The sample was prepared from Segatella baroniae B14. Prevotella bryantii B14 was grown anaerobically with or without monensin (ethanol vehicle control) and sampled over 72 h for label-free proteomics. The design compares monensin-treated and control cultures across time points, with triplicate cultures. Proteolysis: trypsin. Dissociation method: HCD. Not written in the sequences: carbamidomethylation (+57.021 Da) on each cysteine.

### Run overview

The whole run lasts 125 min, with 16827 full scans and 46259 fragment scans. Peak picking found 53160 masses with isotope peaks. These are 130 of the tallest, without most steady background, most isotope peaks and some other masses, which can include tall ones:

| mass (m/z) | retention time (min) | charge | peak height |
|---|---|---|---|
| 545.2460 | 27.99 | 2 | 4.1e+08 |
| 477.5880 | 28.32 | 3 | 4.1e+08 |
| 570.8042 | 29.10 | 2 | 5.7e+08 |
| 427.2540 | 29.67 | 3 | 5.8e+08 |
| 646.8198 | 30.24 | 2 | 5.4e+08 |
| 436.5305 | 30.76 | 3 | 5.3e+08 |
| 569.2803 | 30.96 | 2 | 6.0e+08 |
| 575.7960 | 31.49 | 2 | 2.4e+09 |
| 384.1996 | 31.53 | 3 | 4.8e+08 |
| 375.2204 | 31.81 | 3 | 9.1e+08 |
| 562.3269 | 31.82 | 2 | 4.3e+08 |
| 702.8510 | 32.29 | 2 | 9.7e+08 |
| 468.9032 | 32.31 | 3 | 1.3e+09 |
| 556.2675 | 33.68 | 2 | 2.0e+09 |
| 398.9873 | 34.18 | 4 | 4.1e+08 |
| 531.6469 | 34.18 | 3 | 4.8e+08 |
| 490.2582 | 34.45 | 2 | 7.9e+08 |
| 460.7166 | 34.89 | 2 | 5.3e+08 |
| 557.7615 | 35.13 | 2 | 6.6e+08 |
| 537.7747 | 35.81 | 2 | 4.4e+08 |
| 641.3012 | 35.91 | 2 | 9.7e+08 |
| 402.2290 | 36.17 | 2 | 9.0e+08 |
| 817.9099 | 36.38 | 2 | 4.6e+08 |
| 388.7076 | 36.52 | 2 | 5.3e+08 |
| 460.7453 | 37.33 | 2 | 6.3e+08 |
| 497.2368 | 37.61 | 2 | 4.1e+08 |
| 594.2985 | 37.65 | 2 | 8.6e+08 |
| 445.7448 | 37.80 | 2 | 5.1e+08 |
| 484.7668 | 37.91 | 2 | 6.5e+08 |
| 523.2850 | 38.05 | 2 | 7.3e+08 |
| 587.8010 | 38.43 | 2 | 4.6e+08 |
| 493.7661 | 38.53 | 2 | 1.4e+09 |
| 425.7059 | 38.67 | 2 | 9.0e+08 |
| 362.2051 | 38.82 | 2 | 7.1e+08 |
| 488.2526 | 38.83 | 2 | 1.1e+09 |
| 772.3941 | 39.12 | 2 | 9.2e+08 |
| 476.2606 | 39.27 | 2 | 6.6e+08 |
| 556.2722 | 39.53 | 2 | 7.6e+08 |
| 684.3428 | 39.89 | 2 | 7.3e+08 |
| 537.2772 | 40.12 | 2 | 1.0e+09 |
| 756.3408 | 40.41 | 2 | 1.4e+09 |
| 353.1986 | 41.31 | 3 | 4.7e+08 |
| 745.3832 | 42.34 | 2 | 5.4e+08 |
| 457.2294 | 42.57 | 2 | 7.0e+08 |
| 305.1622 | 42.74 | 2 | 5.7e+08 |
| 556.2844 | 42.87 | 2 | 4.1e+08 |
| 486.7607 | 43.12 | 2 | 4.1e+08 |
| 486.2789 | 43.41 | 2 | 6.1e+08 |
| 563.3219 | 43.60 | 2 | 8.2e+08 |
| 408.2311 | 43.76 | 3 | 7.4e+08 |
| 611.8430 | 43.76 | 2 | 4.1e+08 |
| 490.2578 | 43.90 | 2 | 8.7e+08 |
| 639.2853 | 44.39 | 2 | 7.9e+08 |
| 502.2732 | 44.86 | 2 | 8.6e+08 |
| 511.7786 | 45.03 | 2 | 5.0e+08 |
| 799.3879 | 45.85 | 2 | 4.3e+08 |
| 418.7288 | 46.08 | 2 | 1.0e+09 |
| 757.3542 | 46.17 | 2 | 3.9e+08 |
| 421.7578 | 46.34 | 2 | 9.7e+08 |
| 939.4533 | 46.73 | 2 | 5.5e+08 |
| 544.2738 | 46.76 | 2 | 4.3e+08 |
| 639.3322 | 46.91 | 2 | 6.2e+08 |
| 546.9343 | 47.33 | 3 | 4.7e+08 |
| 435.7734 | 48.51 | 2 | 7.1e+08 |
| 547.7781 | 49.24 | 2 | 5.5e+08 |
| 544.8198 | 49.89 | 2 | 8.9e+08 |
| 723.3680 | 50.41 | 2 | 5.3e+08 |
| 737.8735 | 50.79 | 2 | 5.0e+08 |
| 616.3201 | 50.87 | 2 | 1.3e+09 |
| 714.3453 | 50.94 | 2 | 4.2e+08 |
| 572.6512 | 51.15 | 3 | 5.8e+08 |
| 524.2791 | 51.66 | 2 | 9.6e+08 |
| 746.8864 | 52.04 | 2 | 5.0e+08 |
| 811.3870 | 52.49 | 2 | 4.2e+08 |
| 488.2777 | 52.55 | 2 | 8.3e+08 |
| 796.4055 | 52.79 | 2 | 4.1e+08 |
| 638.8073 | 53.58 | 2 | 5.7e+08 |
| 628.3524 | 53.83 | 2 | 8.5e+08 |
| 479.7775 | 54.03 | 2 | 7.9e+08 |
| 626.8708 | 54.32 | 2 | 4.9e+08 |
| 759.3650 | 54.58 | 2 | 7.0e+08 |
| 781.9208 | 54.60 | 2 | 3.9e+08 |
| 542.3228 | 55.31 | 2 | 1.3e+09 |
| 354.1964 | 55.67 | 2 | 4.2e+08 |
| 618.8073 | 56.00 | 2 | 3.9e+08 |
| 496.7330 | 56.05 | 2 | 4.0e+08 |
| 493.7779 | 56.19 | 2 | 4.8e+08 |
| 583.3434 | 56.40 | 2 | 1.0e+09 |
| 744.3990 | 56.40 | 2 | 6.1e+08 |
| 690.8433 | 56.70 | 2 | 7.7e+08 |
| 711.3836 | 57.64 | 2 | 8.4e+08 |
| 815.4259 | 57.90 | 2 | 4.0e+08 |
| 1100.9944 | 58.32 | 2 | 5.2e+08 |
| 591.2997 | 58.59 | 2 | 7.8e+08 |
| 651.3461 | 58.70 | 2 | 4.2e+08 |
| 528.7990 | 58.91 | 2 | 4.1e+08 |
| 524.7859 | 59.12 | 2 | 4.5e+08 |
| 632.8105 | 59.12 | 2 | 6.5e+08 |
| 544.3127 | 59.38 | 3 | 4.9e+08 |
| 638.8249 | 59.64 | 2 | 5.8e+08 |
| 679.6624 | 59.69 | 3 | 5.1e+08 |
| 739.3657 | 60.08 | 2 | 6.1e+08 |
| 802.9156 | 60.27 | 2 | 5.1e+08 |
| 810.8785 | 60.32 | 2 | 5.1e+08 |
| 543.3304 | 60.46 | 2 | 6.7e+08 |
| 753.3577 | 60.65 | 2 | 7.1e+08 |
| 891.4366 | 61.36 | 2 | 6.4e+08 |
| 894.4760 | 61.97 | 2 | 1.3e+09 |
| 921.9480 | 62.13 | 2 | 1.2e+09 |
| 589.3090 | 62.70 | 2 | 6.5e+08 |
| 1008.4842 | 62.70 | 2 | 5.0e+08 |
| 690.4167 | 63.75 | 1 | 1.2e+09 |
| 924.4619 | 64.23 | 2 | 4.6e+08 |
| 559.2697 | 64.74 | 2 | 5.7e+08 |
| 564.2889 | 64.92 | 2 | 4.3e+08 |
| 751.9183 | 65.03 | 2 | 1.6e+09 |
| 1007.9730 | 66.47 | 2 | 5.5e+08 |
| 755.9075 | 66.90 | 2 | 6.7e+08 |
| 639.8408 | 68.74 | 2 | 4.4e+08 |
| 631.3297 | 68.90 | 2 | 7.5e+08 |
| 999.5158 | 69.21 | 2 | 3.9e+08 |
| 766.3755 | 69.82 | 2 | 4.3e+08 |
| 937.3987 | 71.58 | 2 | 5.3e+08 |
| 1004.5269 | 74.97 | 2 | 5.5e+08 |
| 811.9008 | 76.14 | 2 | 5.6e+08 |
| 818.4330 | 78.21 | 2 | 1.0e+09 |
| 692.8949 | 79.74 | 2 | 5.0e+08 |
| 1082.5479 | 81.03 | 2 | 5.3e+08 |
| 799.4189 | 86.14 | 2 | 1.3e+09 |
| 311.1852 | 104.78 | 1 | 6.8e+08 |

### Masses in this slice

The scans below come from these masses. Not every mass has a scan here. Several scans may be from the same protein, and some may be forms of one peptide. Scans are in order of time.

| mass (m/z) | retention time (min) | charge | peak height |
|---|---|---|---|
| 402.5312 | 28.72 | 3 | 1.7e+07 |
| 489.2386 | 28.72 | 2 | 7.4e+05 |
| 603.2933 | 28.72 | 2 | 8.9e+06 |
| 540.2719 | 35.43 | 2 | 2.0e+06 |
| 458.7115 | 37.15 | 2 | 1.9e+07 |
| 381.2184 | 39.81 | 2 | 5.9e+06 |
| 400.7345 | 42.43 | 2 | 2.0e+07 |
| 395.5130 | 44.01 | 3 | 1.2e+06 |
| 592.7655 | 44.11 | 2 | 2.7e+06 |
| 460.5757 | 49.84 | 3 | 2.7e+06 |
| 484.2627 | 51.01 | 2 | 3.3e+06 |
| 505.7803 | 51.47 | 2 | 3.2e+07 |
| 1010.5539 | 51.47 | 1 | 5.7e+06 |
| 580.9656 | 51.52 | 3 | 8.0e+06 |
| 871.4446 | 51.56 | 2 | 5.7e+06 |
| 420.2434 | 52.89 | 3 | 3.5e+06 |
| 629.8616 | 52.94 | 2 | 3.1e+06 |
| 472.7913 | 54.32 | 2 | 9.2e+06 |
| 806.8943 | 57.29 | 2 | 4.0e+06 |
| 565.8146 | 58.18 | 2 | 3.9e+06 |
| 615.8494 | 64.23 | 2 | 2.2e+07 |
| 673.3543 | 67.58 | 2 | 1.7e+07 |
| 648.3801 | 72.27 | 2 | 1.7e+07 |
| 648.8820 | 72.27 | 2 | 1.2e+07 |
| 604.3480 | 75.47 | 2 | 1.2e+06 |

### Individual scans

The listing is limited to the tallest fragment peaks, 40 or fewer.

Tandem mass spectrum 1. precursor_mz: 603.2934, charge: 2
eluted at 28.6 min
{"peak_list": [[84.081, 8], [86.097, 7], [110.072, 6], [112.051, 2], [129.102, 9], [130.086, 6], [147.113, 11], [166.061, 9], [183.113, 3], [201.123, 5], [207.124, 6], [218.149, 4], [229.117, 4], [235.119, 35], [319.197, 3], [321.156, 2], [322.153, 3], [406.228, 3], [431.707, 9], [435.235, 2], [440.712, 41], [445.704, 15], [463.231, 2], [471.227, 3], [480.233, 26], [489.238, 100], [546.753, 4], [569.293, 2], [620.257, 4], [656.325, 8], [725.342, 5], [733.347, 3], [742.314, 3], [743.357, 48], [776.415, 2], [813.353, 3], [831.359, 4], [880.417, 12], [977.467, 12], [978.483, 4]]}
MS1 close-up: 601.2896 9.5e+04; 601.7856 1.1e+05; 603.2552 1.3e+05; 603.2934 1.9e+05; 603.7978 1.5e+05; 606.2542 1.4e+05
Possible identities:
1. LDPHSSYSTAK, near certain
Peak identities:
- 84.08: imm K-NH3
- 86.10: imm L/I
- 110.07: imm H
- 129.10: y1-H2O
- 130.09: y1-NH3
- 147.11: y1
- 201.12: a2
- 207.12: internal-PH-CO
- 218.15: y2
- 229.12: b2
- 235.12: internal-PH
- 319.20: y3
- 322.15: internal-PHS
- 406.23: y4
- 431.71: y8-H2O++
- 435.24: a4
- 440.71: y8++
- 463.23: b4
- 480.23: y9-H2O++
- 489.24: y9++
- 546.75: y10++
- 569.29: y5
- 656.33: y6
- 725.34: y7-H2O
- 743.36: y7
- 880.42: y8
- 977.47: y9

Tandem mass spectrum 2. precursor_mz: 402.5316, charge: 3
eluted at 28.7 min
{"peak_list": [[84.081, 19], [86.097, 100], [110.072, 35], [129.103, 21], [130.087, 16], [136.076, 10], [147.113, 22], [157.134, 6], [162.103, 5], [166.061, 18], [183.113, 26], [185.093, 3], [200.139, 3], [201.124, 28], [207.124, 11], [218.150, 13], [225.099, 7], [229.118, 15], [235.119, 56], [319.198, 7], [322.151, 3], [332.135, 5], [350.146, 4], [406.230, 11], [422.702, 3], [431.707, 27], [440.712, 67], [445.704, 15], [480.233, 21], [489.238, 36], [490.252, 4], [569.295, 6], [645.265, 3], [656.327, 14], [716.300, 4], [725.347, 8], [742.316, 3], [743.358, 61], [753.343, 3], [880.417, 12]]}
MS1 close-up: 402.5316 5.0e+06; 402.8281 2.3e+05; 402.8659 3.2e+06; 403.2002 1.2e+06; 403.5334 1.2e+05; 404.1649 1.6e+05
The same neutral mass as scan 1, at another charge and at about the same time. Recurring here: scan 1's y3, y4, y5, y6, y7, y8, y8++ and y9++.
Possible identities:
1. LDPHSSYSTAK, near certain
Peak identities:
- 84.08: imm K-NH3
- 86.10: imm L/I
- 110.07: imm H
- 129.10: y1-H2O
- 130.09: y1-NH3
- 136.08: imm Y
- 147.11: y1
- 200.14: y2-H2O
- 201.12: a2
- 207.12: internal-PH-CO
- 218.15: y2
- 225.10: internal-HS
- 229.12: b2
- 235.12: internal-PH
- 319.20: y3
- 322.15: internal-PHS
- 350.15: internal-DPH
- 406.23: y4
- 431.71: y8-H2O++
- 440.71: y8++
- 480.23: y9-H2O++
- 489.24: y9++
- 569.30: y5
- 656.33: y6
- 725.35: y7-H2O
- 743.36: y7
- 880.42: y8

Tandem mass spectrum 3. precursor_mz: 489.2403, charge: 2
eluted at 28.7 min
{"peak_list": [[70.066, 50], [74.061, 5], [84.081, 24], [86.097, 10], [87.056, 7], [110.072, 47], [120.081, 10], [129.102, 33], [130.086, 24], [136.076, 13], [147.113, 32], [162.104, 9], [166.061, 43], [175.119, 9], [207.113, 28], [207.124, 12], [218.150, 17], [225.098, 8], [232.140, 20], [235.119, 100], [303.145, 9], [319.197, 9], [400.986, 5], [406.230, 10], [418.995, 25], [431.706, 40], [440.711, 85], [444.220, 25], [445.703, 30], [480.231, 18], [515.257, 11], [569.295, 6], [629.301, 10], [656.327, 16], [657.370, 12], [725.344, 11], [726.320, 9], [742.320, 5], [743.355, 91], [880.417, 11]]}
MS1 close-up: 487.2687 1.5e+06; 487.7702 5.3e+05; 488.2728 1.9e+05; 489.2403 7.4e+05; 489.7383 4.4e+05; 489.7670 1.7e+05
Relative to scan 1, this peptide measures about 228.11 Da lighter. The two peak together, so the shorter may have broken off the longer in the ion source. Shared peaks include that scan's y2, y3, y4, y5, y6, y7, y8 and y8++. Moved by the same mass: scan 1's b4 to 235.12 (b2 here).
Possible identities:
1. PHSSYSTAK, near certain
Peak identities:
- 70.07: imm P
- 74.06: imm T
- 84.08: imm K-NH3
- 110.07: imm H
- 129.10: y1-H2O
- 130.09: y1-NH3
- 136.08: imm Y
- 147.11: y1
- 207.12: a2
- 218.15: y2
- 225.10: internal-HS
- 235.12: b2
- 319.20: y3
- 406.23: y4
- 431.71: y8-H2O++
- 440.71: y8++
- 480.23: prec-H2O++
- 569.30: y5
- 656.33: y6
- 725.34: y7-H2O
- 742.32: b7-H2O
- 743.36: y7
- 880.42: y8

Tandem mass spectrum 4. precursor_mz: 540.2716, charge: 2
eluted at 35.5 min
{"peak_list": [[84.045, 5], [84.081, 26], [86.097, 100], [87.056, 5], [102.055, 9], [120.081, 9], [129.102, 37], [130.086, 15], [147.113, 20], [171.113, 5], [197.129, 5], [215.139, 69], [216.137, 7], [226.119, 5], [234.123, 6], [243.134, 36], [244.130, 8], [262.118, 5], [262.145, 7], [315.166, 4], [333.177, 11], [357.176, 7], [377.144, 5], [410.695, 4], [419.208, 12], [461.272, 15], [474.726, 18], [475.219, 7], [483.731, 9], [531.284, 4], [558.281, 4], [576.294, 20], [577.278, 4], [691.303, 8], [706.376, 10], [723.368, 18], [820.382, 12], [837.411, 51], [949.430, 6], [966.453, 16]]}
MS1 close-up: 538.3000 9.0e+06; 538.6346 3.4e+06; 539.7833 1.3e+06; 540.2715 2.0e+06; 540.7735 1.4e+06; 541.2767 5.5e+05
Possible identities:
1. AKDDKEM(+15.99)VK, toss-up
Peak identities:
- 84.05: imm E-H2O
- 84.08: imm K-NH3
- 102.06: imm E
- 129.10: y1-H2O
- 130.09: y1-NH3
- 147.11: y1
- 315.17: b3
- 558.28: b5

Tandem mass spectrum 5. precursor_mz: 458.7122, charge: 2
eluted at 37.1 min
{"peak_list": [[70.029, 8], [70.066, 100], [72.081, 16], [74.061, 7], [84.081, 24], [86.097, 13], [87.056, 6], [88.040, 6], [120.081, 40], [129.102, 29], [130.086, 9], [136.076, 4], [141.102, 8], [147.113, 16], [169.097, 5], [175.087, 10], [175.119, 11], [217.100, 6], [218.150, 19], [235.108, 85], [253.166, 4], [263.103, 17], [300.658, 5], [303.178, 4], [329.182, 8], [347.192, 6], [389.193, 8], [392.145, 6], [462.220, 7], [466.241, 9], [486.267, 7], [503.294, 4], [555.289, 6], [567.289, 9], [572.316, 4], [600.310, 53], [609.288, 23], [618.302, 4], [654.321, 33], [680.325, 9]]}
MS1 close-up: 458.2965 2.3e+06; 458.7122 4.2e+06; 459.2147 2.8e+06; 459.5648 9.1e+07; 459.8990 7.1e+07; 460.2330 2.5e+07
Possible identities:
1. DFSTYQR, near certain
Peak identities:
- 74.06: imm T
- 88.04: a1
- 120.08: imm F
- 136.08: imm Y
- 175.12: y1
- 235.11: a2
- 263.10: b2
- 303.18: y2
- 466.24: y3
- 567.29: y4
- 654.32: y5
Probably co-isolated: LRDTNPAFDEAK (3+), giving y1 147.11, y2 218.15, y3 347.19, y4 462.22, b4 486.27, b5 600.31, y5 609.29, y6 680.33

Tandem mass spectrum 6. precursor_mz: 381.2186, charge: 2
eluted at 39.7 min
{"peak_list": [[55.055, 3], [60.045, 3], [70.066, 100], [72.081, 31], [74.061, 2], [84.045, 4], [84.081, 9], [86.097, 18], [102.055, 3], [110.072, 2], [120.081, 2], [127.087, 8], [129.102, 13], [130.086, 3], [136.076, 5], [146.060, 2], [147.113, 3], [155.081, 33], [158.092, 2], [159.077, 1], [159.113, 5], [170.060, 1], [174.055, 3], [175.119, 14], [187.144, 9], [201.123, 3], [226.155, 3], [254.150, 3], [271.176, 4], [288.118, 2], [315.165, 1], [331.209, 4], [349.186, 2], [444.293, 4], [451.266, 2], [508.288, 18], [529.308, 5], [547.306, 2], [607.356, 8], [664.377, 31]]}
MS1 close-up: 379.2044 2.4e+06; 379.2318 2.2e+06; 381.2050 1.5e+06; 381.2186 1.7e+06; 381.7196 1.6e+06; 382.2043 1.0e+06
Possible identities:
1. PGVGYIR, near certain
Peak identities:
- 70.07: imm P
- 72.08: imm V
- 86.10: imm L/I
- 127.09: a2
- 136.08: imm Y
- 155.08: b2
- 158.09: y1-NH3
- 175.12: y1
- 226.16: a3
- 254.15: b3
- 271.18: y2-NH3
- 451.27: y3
- 508.29: y4
- 607.36: y5
- 664.38: y6

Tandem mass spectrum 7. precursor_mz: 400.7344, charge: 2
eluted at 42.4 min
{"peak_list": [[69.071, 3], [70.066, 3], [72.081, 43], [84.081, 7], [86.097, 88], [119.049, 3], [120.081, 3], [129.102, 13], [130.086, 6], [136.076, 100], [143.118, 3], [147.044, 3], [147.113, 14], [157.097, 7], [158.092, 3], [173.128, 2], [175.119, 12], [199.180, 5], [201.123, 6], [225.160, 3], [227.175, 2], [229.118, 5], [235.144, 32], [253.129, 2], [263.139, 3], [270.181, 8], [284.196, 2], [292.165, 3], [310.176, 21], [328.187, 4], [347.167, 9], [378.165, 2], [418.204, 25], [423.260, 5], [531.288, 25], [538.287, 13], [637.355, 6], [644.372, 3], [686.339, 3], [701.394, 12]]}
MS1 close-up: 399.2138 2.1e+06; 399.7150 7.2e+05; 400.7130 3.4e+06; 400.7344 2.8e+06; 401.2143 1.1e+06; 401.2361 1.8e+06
Possible identities:
1. VGILAGDR, near certain
Peak identities:
- 72.08: imm V
- 86.10: imm L/I
- 129.10: a2
- 157.10: b2
- 158.09: y1-NH3
- 175.12: y1
- 199.18: internal-IL-CO
- 227.18: internal-IL
- 270.18: b3
- 284.20: internal-GIL
- 347.17: y3
- 418.20: y4
- 531.29: y5
- 644.37: y6
- 701.39: y7

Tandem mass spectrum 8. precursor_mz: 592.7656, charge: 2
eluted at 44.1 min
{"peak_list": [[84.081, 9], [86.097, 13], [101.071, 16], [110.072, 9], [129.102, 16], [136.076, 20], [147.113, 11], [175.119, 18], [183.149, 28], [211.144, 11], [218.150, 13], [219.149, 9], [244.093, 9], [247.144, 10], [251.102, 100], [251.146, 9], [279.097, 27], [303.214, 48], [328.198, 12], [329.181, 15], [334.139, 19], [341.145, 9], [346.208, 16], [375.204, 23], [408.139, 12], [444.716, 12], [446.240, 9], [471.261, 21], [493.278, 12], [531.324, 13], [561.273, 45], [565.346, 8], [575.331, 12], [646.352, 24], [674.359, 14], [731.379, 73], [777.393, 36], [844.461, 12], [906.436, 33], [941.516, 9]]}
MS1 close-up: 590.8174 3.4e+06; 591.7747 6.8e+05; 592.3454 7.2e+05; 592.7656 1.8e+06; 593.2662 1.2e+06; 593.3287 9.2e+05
Possible identities:
1. DYEMDLDKR, near certain
Peak identities:
- 84.08: imm K-NH3
- 86.10: imm L/I
- 136.08: imm Y
- 175.12: y1
- 251.10: a2
- 279.10: b2
- 303.21: y2
- 408.14: b3
- 444.72: y7-H2O++
- 531.32: y4
- 646.35: y5
- 777.39: y6
- 906.44: y7
Probably co-isolated: AGDPIGLGGNTGR (2+), giving b3 244.09, b4 341.15, y6 561.27, y7 674.36, y8 731.38, y9 844.46, y10 941.52

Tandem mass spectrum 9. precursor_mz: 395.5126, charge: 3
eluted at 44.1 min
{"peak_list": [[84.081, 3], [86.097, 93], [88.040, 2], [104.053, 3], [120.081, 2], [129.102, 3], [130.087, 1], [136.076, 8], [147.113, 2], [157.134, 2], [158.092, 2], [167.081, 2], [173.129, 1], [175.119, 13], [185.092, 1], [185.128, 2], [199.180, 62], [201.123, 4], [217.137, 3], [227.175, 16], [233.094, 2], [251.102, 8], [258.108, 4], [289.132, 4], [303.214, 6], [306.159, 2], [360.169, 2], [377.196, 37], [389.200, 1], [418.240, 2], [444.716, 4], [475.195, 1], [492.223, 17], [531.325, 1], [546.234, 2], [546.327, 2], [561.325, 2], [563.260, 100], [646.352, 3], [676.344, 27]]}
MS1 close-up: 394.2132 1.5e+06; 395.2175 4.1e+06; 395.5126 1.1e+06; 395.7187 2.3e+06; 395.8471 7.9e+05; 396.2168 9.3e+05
The same neutral mass as scan 8, in a different charge state and at about the same time. Shared peaks include that scan's y1, y2, y4 and y5.
Possible identities:
1. DYEMDLDKR, near certain
Peak identities:
- 84.08: imm K-NH3
- 86.10: imm L/I
- 88.04: a1
- 104.05: imm M
- 136.08: imm Y
- 158.09: y1-NH3
- 175.12: y1
- 251.10: a2
- 303.21: y2
- 389.20: y6++
- 418.24: y3
- 444.72: y7-H2O++
- 531.33: y4
- 646.35: y5
Probably co-isolated: LLADAMR (2+), giving b2 227.18, y2 306.16, y3 377.20, y4 492.22, y5 563.26, y6 676.34

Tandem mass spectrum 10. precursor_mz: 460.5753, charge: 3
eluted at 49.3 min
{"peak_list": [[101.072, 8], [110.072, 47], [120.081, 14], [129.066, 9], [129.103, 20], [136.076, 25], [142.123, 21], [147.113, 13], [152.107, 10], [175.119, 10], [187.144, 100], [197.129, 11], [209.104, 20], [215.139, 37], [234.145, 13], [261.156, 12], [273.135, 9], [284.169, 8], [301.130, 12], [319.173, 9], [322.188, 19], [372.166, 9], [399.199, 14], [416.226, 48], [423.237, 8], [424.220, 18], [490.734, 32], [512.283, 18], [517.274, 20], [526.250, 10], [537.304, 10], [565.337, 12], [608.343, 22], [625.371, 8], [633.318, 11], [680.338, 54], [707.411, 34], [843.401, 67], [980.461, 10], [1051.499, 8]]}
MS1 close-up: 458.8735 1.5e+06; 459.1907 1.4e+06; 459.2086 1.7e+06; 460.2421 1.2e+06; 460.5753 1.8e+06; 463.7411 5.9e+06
Possible identities:
1. LTIAHYYTPSGR picked at isotope +1, near certain
Peak identities:
- 110.07: imm H
- 136.08: imm Y
- 175.12: y1
- 187.14: a2
- 197.13: b2-H2O
- 209.10: internal-AH
- 215.14: b2
- 273.14: internal-HY-CO
- 301.13: internal-HY
- 319.17: y3
- 322.19: internal-IAH
- 372.17: internal-AHY
- 399.20: y4-NH3
- 416.23: y4
- 423.24: internal-TIAH
- 490.73: y8++
- 517.27: y5
- 526.25: y9++
- 633.32: y11++
- 680.34: y6
- 843.40: y7
- 980.46: y8
- 1051.50: y9

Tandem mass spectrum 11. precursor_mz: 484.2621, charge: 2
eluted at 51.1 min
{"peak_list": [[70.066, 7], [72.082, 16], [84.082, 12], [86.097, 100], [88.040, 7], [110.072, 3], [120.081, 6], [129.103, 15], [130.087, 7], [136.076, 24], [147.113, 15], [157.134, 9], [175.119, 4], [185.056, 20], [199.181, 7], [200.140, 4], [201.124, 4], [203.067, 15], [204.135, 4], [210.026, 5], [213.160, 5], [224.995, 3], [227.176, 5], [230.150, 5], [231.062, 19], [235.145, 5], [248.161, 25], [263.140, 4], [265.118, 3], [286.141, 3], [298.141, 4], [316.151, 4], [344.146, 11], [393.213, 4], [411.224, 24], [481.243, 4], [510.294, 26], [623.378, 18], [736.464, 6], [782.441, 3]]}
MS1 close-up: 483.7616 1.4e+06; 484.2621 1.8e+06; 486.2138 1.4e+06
Possible identities:
1. DDLIVYTK picked at isotope +1, near certain
Peak identities:
- 72.08: imm V
- 84.08: imm K-NH3
- 86.10: imm L/I
- 88.04: a1
- 129.10: y1-H2O
- 130.09: y1-NH3
- 136.08: imm Y
- 147.11: y1
- 199.18: internal-LI-CO
- 203.07: a2
- 213.16: internal-IV
- 227.18: internal-LI
- 230.15: y2-H2O
- 231.06: b2
- 235.15: internal-VY-CO
- 248.16: y2
- 263.14: internal-VY
- 265.12: internal-YT
- 316.15: a3
- 344.15: b3
- 393.21: y3-H2O
- 411.22: y3
- 510.29: y4
- 623.38: y5
- 736.46: y6

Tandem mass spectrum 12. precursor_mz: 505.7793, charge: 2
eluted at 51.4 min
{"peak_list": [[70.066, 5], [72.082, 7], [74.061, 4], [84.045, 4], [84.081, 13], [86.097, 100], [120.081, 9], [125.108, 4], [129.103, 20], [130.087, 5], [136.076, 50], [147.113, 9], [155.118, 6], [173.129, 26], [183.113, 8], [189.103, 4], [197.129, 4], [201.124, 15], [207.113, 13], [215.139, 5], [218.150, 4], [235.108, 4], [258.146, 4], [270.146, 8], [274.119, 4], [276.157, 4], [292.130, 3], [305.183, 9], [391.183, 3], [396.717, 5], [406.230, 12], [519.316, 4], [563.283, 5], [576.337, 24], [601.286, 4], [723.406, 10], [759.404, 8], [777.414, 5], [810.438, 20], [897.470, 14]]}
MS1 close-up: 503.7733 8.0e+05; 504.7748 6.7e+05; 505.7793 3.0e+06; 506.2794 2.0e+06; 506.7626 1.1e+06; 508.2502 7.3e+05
Possible identities:
1. LSSFGLTSAK, near certain
Peak identities:
- 74.06: imm T
- 84.08: imm K-NH3
- 86.10: imm L/I
- 120.08: imm F
- 129.10: y1-H2O
- 130.09: y1-NH3
- 147.11: y1
- 173.13: a2
- 183.11: b2-H2O
- 197.13: internal-LT-H2O
- 201.12: b2
- 207.11: internal-SF-CO
- 215.14: internal-LT
- 218.15: y2
- 235.11: internal-SF
- 270.15: b3-H2O
- 274.12: internal-SFG-H2O
- 292.13: internal-SFG
- 305.18: y3
- 396.72: y8-H2O++
- 406.23: y4
- 519.32: y5
- 576.34: y6
- 723.41: y7
- 810.44: y8
- 897.47: y9

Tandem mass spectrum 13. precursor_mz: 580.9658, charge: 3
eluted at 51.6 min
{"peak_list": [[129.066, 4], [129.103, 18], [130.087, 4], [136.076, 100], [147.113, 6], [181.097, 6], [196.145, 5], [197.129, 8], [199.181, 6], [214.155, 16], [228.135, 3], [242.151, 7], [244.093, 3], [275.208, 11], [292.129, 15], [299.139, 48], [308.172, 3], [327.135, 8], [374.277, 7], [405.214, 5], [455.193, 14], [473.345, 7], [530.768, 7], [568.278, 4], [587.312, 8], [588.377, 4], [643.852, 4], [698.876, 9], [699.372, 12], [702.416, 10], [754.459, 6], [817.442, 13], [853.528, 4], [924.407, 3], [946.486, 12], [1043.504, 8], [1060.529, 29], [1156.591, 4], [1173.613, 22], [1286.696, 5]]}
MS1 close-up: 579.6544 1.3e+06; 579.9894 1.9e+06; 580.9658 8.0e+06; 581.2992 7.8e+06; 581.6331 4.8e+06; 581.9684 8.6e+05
Possible identities:
1. YYQIINEDNDVVKK, near certain
Peak identities:
- 129.10: y1-H2O
- 130.09: y1-NH3
- 136.08: imm Y
- 147.11: y1
- 214.16: internal-QI-CO
- 228.14: internal-IN
- 242.15: internal-QI
- 244.09: internal-NE
- 275.21: y2
- 292.13: internal-YQ
- 299.14: a2
- 327.14: b2
- 374.28: y3
- 405.21: internal-YQI
- 455.19: b3
- 473.35: y4
- 530.77: y9++
- 568.28: b4
- 587.31: y10++
- 588.38: y5
- 643.85: y11++
- 698.88: y12-H2O++
- 699.37: y12-NH3++
- 702.42: y6
- 817.44: y7
- 946.49: y8
- 1043.50: y9-NH3
- 1060.53: y9
- 1156.59: y10-NH3
- 1173.61: y10
- 1286.70: y11

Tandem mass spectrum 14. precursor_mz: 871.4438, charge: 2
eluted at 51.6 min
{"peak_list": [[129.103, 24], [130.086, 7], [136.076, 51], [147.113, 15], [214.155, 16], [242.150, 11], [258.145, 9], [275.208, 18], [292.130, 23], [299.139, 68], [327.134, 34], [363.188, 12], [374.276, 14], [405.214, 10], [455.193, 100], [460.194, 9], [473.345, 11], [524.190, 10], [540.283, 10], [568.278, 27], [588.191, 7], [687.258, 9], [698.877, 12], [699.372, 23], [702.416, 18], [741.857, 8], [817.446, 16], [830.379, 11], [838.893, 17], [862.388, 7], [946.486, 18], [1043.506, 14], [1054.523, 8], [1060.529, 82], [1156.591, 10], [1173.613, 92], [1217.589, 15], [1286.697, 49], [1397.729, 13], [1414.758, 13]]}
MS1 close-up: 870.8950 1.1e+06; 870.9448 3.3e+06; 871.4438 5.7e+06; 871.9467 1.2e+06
Possible identities:
1. YYQIINEDNDVVKK picked at isotope +1, near certain
Peak identities:
- 129.10: y1-H2O
- 130.09: y1-NH3
- 136.08: imm Y
- 147.11: y1
- 214.16: internal-QI-CO
- 242.15: internal-QI
- 275.21: y2
- 292.13: internal-YQ
- 299.14: a2
- 327.13: b2
- 374.28: y3
- 405.21: internal-YQI
- 455.19: b3
- 473.35: y4
- 540.28: a4
- 568.28: b4
- 698.88: y12-H2O++
- 699.37: y12-NH3++
- 702.42: y6
- 817.45: y7
- 946.49: y8
- 1043.51: y9-NH3
- 1060.53: y9
- 1156.59: y10-NH3
- 1173.61: y10
- 1286.70: y11
- 1397.73: y12-NH3
- 1414.76: y12

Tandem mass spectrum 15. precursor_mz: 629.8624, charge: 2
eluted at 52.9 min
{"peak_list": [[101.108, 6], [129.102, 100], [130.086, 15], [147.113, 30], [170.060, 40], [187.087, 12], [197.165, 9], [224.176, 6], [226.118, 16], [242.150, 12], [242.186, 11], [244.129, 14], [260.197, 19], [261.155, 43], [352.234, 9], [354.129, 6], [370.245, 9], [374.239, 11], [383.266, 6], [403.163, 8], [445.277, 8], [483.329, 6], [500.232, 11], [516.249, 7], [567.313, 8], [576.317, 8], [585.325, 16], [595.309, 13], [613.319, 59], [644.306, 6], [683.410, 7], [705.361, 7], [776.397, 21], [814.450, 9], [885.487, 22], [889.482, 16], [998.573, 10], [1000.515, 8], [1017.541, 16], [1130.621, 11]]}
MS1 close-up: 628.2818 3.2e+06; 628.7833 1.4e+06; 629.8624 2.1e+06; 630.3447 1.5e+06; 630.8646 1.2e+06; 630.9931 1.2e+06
Possible identities:
1. KLQIAEMAINK, near certain
Peak identities:
- 101.11: a1
- 129.10: y1-H2O
- 130.09: y1-NH3
- 147.11: y1
- 224.18: b2-H2O
- 242.15: internal-LQ
- 242.19: b2
- 244.13: y2-NH3
- 261.16: y2
- 352.23: b3-H2O
- 370.25: b3
- 374.24: y3
- 403.16: internal-AEMA
- 445.28: y4
- 483.33: b4
- 576.32: y5
- 683.41: b6
- 705.36: y6
- 776.40: y7
- 814.45: b7
- 885.49: b8
- 889.48: y8
- 998.57: b9
- 1000.52: y9-NH3
- 1017.54: y9
- 1130.62: y10

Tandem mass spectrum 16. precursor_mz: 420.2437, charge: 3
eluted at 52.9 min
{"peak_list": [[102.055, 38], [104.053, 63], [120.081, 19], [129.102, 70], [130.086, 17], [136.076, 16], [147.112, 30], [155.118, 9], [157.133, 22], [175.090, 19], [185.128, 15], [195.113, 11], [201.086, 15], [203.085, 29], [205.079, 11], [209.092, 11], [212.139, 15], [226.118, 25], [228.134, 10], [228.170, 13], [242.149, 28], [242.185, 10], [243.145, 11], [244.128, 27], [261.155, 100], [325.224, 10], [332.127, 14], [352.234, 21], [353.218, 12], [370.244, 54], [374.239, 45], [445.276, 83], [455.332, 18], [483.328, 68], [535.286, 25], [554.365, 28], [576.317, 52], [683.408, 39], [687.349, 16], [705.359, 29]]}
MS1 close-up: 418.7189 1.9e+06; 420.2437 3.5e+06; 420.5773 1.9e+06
Same neutral mass as scan 15, at another charge and at about the same time. Recurring here: scan 15's b4, b6, y1, y2, y3, y4, y5 and y6.
Possible identities:
1. KLQIAEMAINK, near certain
Peak identities:
- 102.06: imm E
- 104.05: imm M
- 129.10: y1-H2O
- 130.09: y1-NH3
- 147.11: y1
- 157.13: internal-IA-CO
- 175.09: internal-MA-CO
- 185.13: internal-IA
- 201.09: internal-AE
- 203.09: internal-MA
- 228.13: internal-IN
- 242.15: internal-LQ
- 242.19: b2
- 243.15: y2-H2O
- 244.13: y2-NH3
- 261.16: y2
- 332.13: internal-AEM
- 352.23: b3-H2O
- 353.22: b3-NH3
- 370.24: b3
- 374.24: y3
- 445.28: y4
- 455.33: a4
- 483.33: b4
- 554.37: b5
- 576.32: y5
- 683.41: b6
- 687.35: y6-H2O
- 705.36: y6

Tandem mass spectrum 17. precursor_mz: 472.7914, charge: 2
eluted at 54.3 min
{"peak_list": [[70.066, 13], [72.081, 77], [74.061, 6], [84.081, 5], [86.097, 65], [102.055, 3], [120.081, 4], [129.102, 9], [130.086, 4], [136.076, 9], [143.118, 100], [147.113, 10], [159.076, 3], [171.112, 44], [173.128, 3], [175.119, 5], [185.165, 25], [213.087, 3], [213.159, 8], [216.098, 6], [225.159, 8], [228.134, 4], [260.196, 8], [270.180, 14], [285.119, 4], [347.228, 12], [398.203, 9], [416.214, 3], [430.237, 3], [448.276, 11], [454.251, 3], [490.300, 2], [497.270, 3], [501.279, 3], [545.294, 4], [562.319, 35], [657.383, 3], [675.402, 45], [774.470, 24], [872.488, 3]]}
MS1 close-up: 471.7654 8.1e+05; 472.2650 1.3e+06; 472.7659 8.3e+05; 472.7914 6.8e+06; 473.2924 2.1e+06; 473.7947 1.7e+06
Possible identities:
1. GLVINTSLK, near certain
Peak identities:
- 72.08: imm V
- 74.06: imm T
- 84.08: imm K-NH3
- 86.10: imm L/I
- 129.10: y1-H2O
- 130.09: y1-NH3
- 143.12: a2
- 147.11: y1
- 171.11: b2
- 185.17: internal-LV-CO
- 213.16: internal-LV
- 216.10: internal-NT
- 228.13: internal-IN
- 260.20: y2
- 270.18: b3
- 347.23: y3
- 416.21: internal-INTS
- 448.28: y4
- 545.29: y5-NH3
- 562.32: y5
- 675.40: y6
- 774.47: y7

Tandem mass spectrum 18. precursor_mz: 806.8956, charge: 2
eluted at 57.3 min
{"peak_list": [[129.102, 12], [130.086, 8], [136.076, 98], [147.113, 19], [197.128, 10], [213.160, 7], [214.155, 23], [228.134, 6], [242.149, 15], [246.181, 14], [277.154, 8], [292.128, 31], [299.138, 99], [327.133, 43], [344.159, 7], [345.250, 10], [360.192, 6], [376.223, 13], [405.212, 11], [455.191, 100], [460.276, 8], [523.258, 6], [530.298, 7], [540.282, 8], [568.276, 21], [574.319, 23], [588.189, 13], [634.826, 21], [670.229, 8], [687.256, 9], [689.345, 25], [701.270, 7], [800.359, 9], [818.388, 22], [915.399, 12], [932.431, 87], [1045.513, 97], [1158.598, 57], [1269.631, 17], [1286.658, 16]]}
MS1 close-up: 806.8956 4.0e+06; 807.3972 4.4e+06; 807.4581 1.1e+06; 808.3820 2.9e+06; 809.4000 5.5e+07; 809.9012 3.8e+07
Relative to scan 13, this peptide measures about 128.10 Da lighter. The peaks in common include scan 13's b2, b3, b4 and y1. Moved by the same mass: scan 13's y3 to 246.18 (y2 here), y4 to 345.25 (y3 here), y5 to 460.28 (y4 here), y6 to 574.32 (y5 here), y7 to 689.35 (y6 here).
Possible identities:
1. YYQIINEDNDVVK, near certain
Peak identities:
- 129.10: y1-H2O
- 130.09: y1-NH3
- 136.08: imm Y
- 147.11: y1
- 214.16: internal-QI-CO
- 228.13: internal-IN
- 242.15: internal-QI
- 246.18: y2
- 292.13: internal-YQ
- 299.14: a2
- 327.13: b2
- 345.25: y3
- 405.21: internal-YQI
- 455.19: b3
- 460.28: y4
- 523.26: y9++
- 540.28: a4
- 568.28: b4
- 574.32: y5
- 634.83: y11-H2O++
- 689.35: y6
- 818.39: y7
- 915.40: y8-NH3
- 932.43: y8
- 1045.51: y9
- 1158.60: y10
- 1269.63: y11-NH3
- 1286.66: y11

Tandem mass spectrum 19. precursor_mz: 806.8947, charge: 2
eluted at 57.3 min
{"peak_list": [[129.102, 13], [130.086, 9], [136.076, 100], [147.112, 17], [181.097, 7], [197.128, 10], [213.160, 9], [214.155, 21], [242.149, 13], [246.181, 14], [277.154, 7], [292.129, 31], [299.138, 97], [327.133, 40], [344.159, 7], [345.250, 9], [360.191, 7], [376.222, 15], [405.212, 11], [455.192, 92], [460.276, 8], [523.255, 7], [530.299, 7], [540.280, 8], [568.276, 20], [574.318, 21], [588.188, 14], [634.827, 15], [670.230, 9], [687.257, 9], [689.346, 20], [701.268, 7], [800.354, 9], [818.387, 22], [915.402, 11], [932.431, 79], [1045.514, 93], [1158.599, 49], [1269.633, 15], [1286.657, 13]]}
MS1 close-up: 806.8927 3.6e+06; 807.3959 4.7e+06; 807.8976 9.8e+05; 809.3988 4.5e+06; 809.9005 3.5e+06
Same precursor as scan 18 and at about the same time. Recurring here: scan 18's y4, y5, y6, y7, y8, y9, y10 and y11.
Possible identities:
1. YYQIINEDNDVVK, near certain
Peak identities:
- 129.10: y1-H2O
- 130.09: y1-NH3
- 136.08: imm Y
- 147.11: y1
- 214.16: internal-QI-CO
- 242.15: internal-QI
- 246.18: y2
- 292.13: internal-YQ
- 299.14: a2
- 327.13: b2
- 345.25: y3
- 405.21: internal-YQI
- 455.19: b3
- 460.28: y4
- 540.28: a4
- 568.28: b4
- 574.32: y5
- 634.83: y11-H2O++
- 689.35: y6
- 818.39: y7
- 915.40: y8-NH3
- 932.43: y8
- 1045.51: y9
- 1158.60: y10
- 1269.63: y11-NH3
- 1286.66: y11

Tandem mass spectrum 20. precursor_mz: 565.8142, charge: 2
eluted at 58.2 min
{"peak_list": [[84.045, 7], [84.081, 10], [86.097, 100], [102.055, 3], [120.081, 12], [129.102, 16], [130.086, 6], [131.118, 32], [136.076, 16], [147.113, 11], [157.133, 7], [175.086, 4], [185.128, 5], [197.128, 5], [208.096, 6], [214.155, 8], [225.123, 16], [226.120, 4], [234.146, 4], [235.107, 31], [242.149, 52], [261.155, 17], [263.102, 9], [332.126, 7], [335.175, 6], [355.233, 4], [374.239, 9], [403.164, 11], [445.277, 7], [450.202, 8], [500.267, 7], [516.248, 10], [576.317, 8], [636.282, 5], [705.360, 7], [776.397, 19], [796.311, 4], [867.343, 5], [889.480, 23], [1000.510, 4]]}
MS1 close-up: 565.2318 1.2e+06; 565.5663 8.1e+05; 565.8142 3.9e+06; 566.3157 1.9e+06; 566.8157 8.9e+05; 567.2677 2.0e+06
Relative to scan 16, the neutral mass is about 128.10 Da lighter. Shared peaks include scan 16's y1, y2, y3, y4, y5 and y6. Moved by the same mass: that scan's b3 to 242.15 (b2 here), b4 to 355.23 (b3 here).
Possible identities:
1. LQIAEMAINK, near certain
Peak identities:
- 84.05: imm E-H2O
- 84.08: imm K-NH3
- 86.10: imm L/I
- 102.06: imm E
- 129.10: y1-H2O
- 130.09: y1-NH3
- 147.11: y1
- 157.13: internal-IA-CO
- 185.13: internal-IA
- 214.16: a2
- 225.12: b2-NH3
- 242.15: b2
- 261.16: y2
- 332.13: internal-AEM
- 355.23: b3
- 374.24: y3
- 403.16: internal-AEMA
- 445.28: y4
- 500.27: y9-H2O++
- 576.32: y5
- 705.36: y6
- 776.40: y7
- 889.48: y8
- 1000.51: y9-NH3

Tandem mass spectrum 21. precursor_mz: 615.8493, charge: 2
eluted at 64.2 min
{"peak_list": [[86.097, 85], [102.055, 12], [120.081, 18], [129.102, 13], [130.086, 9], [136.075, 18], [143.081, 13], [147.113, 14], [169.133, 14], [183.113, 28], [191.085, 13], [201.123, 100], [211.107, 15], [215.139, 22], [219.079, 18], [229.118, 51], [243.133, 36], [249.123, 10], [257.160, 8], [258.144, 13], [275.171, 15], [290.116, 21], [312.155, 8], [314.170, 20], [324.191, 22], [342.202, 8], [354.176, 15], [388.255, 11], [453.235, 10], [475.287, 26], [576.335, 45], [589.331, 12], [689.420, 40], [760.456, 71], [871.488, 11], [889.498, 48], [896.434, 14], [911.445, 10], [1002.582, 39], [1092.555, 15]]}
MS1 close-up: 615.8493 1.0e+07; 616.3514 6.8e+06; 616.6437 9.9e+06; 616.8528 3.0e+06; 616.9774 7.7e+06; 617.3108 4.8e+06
Possible identities:
1. EVLEALTSLQK, near certain
Peak identities:
- 86.10: imm L/I
- 102.06: a1
- 129.10: y1-H2O
- 130.09: y1-NH3
- 147.11: y1
- 201.12: a2
- 211.11: b2-H2O
- 215.14: internal-LT
- 229.12: b2
- 243.13: internal-LE
- 257.16: y2-H2O
- 258.14: y2-NH3
- 275.17: y2
- 314.17: internal-LEA
- 324.19: b3-H2O
- 342.20: b3
- 388.26: y3
- 453.24: b4-H2O
- 475.29: y4
- 576.34: y5
- 689.42: y6
- 760.46: y7
- 871.49: y8-H2O
- 889.50: y8
- 1002.58: y9

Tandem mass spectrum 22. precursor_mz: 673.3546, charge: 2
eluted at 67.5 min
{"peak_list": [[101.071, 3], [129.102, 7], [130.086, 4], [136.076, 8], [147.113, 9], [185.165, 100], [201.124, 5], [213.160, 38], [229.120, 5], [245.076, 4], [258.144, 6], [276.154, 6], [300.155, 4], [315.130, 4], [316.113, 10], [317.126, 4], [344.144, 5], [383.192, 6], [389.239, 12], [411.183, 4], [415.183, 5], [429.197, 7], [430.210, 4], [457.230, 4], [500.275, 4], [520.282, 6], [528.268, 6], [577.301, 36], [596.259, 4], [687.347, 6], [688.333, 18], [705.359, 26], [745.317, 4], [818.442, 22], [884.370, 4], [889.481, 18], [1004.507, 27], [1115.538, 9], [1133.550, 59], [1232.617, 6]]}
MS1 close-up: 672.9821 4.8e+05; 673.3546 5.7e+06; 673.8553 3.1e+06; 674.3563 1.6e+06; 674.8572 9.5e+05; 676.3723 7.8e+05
Possible identities:
1. LVEDAIQGMLEK, near certain
Peak identities:
- 101.07: imm Q
- 129.10: y1-H2O
- 130.09: y1-NH3
- 147.11: y1
- 185.17: a2
- 201.12: internal-VE-CO
- 213.16: b2
- 229.12: internal-VE
- 245.08: internal-ED
- 258.14: y2-H2O
- 276.15: y2
- 300.16: internal-DAI
- 316.11: internal-EDA
- 317.13: internal-QGM
- 344.14: internal-VED
- 389.24: y3
- 415.18: internal-VEDA
- 429.20: internal-EDAI
- 430.21: internal-IQGM
- 457.23: b4
- 520.28: y4
- 528.27: b5
- 577.30: y5
- 687.35: y6-H2O
- 688.33: y6-NH3
- 705.36: y6
- 818.44: y7
- 889.48: y8
- 1004.51: y9
- 1115.54: y10-H2O
- 1133.55: y10
- 1232.62: y11

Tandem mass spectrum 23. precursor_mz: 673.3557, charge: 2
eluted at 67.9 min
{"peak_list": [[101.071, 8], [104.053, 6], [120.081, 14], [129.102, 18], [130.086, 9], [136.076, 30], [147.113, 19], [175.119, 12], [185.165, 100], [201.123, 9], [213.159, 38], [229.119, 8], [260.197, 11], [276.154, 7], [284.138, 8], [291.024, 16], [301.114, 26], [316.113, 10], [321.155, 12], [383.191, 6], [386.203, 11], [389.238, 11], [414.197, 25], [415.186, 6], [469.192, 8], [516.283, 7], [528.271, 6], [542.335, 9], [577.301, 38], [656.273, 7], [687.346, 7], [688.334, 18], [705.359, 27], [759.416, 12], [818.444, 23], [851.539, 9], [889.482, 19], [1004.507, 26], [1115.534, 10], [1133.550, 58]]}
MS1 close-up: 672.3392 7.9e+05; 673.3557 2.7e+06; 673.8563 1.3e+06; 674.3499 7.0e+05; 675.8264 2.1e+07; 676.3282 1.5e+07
The same precursor as scan 22 and at about the same time. The peaks in common include scan 22's y2, y3, y5, y6, y7, y8, y9 and y10.
Possible identities:
1. LVEDAIQGMLEK, near certain
Peak identities:
- 101.07: imm Q
- 104.05: imm M
- 129.10: y1-H2O
- 130.09: y1-NH3
- 147.11: y1
- 185.17: a2
- 201.12: internal-VE-CO
- 213.16: b2
- 229.12: internal-VE
- 276.15: y2
- 316.11: internal-EDA
- 389.24: y3
- 528.27: b5
- 577.30: y5
- 687.35: y6-H2O
- 688.33: y6-NH3
- 705.36: y6
- 818.44: y7
- 889.48: y8
- 1004.51: y9
- 1115.53: y10-H2O
- 1133.55: y10

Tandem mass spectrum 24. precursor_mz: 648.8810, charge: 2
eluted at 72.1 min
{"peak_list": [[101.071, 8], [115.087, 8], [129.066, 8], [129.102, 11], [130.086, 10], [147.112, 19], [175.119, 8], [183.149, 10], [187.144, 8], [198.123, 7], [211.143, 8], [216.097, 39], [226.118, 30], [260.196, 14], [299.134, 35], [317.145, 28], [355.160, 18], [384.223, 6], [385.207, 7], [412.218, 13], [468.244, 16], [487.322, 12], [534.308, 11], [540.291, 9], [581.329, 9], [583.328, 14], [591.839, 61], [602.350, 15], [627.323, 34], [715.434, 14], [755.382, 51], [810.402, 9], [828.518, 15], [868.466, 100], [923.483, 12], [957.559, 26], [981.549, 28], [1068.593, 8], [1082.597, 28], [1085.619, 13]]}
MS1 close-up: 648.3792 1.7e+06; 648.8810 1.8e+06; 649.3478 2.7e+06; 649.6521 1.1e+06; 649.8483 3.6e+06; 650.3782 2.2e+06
Possible identities:
1. IPQELIDNIIK picked at isotope +1, near certain
Peak identities:
- 101.07: imm Q
- 129.10: y1-H2O
- 130.09: y1-NH3
- 147.11: y1
- 183.15: a2
- 211.14: b2
- 260.20: y2
- 355.16: internal-PQE
- 468.24: b4
- 487.32: y4
- 534.31: y9-H2O++
- 581.33: b5
- 583.33: y10-NH3++
- 591.84: y10++
- 602.35: y5
- 715.43: y6
- 828.52: y7
- 923.48: b8
- 957.56: y8
- 1068.59: y9-NH3
- 1085.62: y9

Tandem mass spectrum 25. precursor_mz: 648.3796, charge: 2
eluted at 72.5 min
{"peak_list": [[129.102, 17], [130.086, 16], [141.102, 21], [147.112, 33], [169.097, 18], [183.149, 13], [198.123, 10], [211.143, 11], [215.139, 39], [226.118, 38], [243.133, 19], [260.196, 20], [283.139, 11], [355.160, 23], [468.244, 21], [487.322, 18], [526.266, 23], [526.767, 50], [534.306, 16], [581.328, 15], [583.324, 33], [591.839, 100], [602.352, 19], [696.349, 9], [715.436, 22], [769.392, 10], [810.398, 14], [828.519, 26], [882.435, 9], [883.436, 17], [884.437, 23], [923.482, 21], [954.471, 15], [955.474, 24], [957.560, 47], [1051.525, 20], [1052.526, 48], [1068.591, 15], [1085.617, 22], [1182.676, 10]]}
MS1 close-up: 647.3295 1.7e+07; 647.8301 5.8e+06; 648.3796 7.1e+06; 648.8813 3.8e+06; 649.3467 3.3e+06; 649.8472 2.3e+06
Possible identities:
1. IPQELIDNIIK, near certain
Peak identities:
- 129.10: y1-H2O
- 130.09: y1-NH3
- 147.11: y1
- 183.15: a2
- 198.12: internal-PQ-CO
- 211.14: b2
- 215.14: internal-EL-CO
- 226.12: internal-PQ
- 243.13: internal-EL
- 260.20: y2
- 355.16: internal-PQE
- 468.24: b4
- 487.32: y4
- 534.31: y9-H2O++
- 581.33: b5
- 583.32: y10-NH3++
- 591.84: y10++
- 602.35: y5
- 715.44: y6
- 828.52: y7
- 923.48: b8
- 957.56: y8
- 1068.59: y9-NH3
- 1085.62: y9
- 1182.68: y10

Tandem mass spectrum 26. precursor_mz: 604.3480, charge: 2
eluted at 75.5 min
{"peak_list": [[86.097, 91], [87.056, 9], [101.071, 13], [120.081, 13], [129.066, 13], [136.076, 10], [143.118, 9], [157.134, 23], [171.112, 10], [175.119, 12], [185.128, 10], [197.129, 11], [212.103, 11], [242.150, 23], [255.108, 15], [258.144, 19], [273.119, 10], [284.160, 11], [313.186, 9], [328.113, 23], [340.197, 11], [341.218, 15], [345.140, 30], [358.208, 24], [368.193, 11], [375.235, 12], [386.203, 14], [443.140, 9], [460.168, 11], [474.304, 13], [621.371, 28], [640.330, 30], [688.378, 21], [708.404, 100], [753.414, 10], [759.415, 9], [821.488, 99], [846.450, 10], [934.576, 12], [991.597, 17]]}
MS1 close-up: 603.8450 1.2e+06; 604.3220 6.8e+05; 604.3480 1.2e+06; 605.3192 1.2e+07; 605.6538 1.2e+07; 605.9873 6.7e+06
Possible identities:
1. GASGLLSFVVTR picked at isotope +1, near certain
Peak identities:
- 86.10: imm L/I
- 101.07: a2
- 120.08: imm F
- 129.07: b2
- 143.12: internal-GL-CO
- 171.11: internal-GL
- 175.12: y1
- 255.11: b4-H2O
- 258.14: internal-SGL
- 273.12: b4
- 358.21: y3-NH3
- 368.19: b5-H2O
- 375.24: y3
- 386.20: b5
- 474.30: y4
- 621.37: y5
- 708.40: y6
- 821.49: y7
- 934.58: y8
- 991.60: y9

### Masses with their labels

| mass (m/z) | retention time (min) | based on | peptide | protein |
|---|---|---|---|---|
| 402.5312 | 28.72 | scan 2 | LDPHSSYSTAK | ctp |
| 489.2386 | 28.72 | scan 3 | PHSSYSTAK | ctp |
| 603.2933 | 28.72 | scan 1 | LDPHSSYSTAK | ctp |
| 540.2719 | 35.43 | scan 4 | AKDDKEM(+15.99)VK (uncertain) | ctp, if the peptide is right |
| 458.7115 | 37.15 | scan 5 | DFSTYQR | ctp |
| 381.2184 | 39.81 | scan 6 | PGVGYIR | ctp |
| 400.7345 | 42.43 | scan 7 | VGILAGDR | ctp |
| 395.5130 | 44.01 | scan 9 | DYEMDLDKR | ctp |
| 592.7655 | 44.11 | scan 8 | DYEMDLDKR | ctp |
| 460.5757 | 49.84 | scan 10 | LTIAHYYTPSGR picked at isotope +1 | ctp |
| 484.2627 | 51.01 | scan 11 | DDLIVYTK picked at isotope +1 | ctp |
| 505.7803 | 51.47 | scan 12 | LSSFGLTSAK | ctp |
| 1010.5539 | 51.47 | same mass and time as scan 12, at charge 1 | LSSFGLTSAK | ctp |
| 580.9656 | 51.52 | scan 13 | YYQIINEDNDVVKK | ctp |
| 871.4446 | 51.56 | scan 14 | YYQIINEDNDVVKK picked at isotope +1 | ctp |
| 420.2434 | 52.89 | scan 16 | KLQIAEMAINK | ctp |
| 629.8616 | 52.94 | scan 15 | KLQIAEMAINK | ctp |
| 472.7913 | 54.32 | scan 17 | GLVINTSLK | ctp |
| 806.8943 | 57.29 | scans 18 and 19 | YYQIINEDNDVVK | ctp |
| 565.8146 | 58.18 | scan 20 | LQIAEMAINK | ctp |
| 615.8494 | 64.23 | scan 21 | EVLEALTSLQK | ctp |
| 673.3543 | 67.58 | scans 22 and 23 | LVEDAIQGMLEK | ctp |
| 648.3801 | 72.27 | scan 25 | IPQELIDNIIK | ctp |
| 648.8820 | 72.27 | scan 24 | IPQELIDNIIK picked at isotope +1 | ctp |
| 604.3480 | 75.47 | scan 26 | GASGLLSFVVTR picked at isotope +1 | ctp |

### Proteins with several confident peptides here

- Scans 1, 2, 3, 5, 6, 7, 8, 9, 10, 11, 12, 13, 14, 15, 16, 17, 18, 19, 20, 21, 22, 23, 24, 25 and 26: 18 peptides of Carboxyl-protease (ctp, D8DXM1, Segatella baroniae). These scans cover residues 33-43, 54-76, 117-124, 163-174, 190-217, 249-256, 330-341, 354-362, 421-429, 444-450, 454-464 and 504-517 of its 524 residues. Scan 4 may belong here too.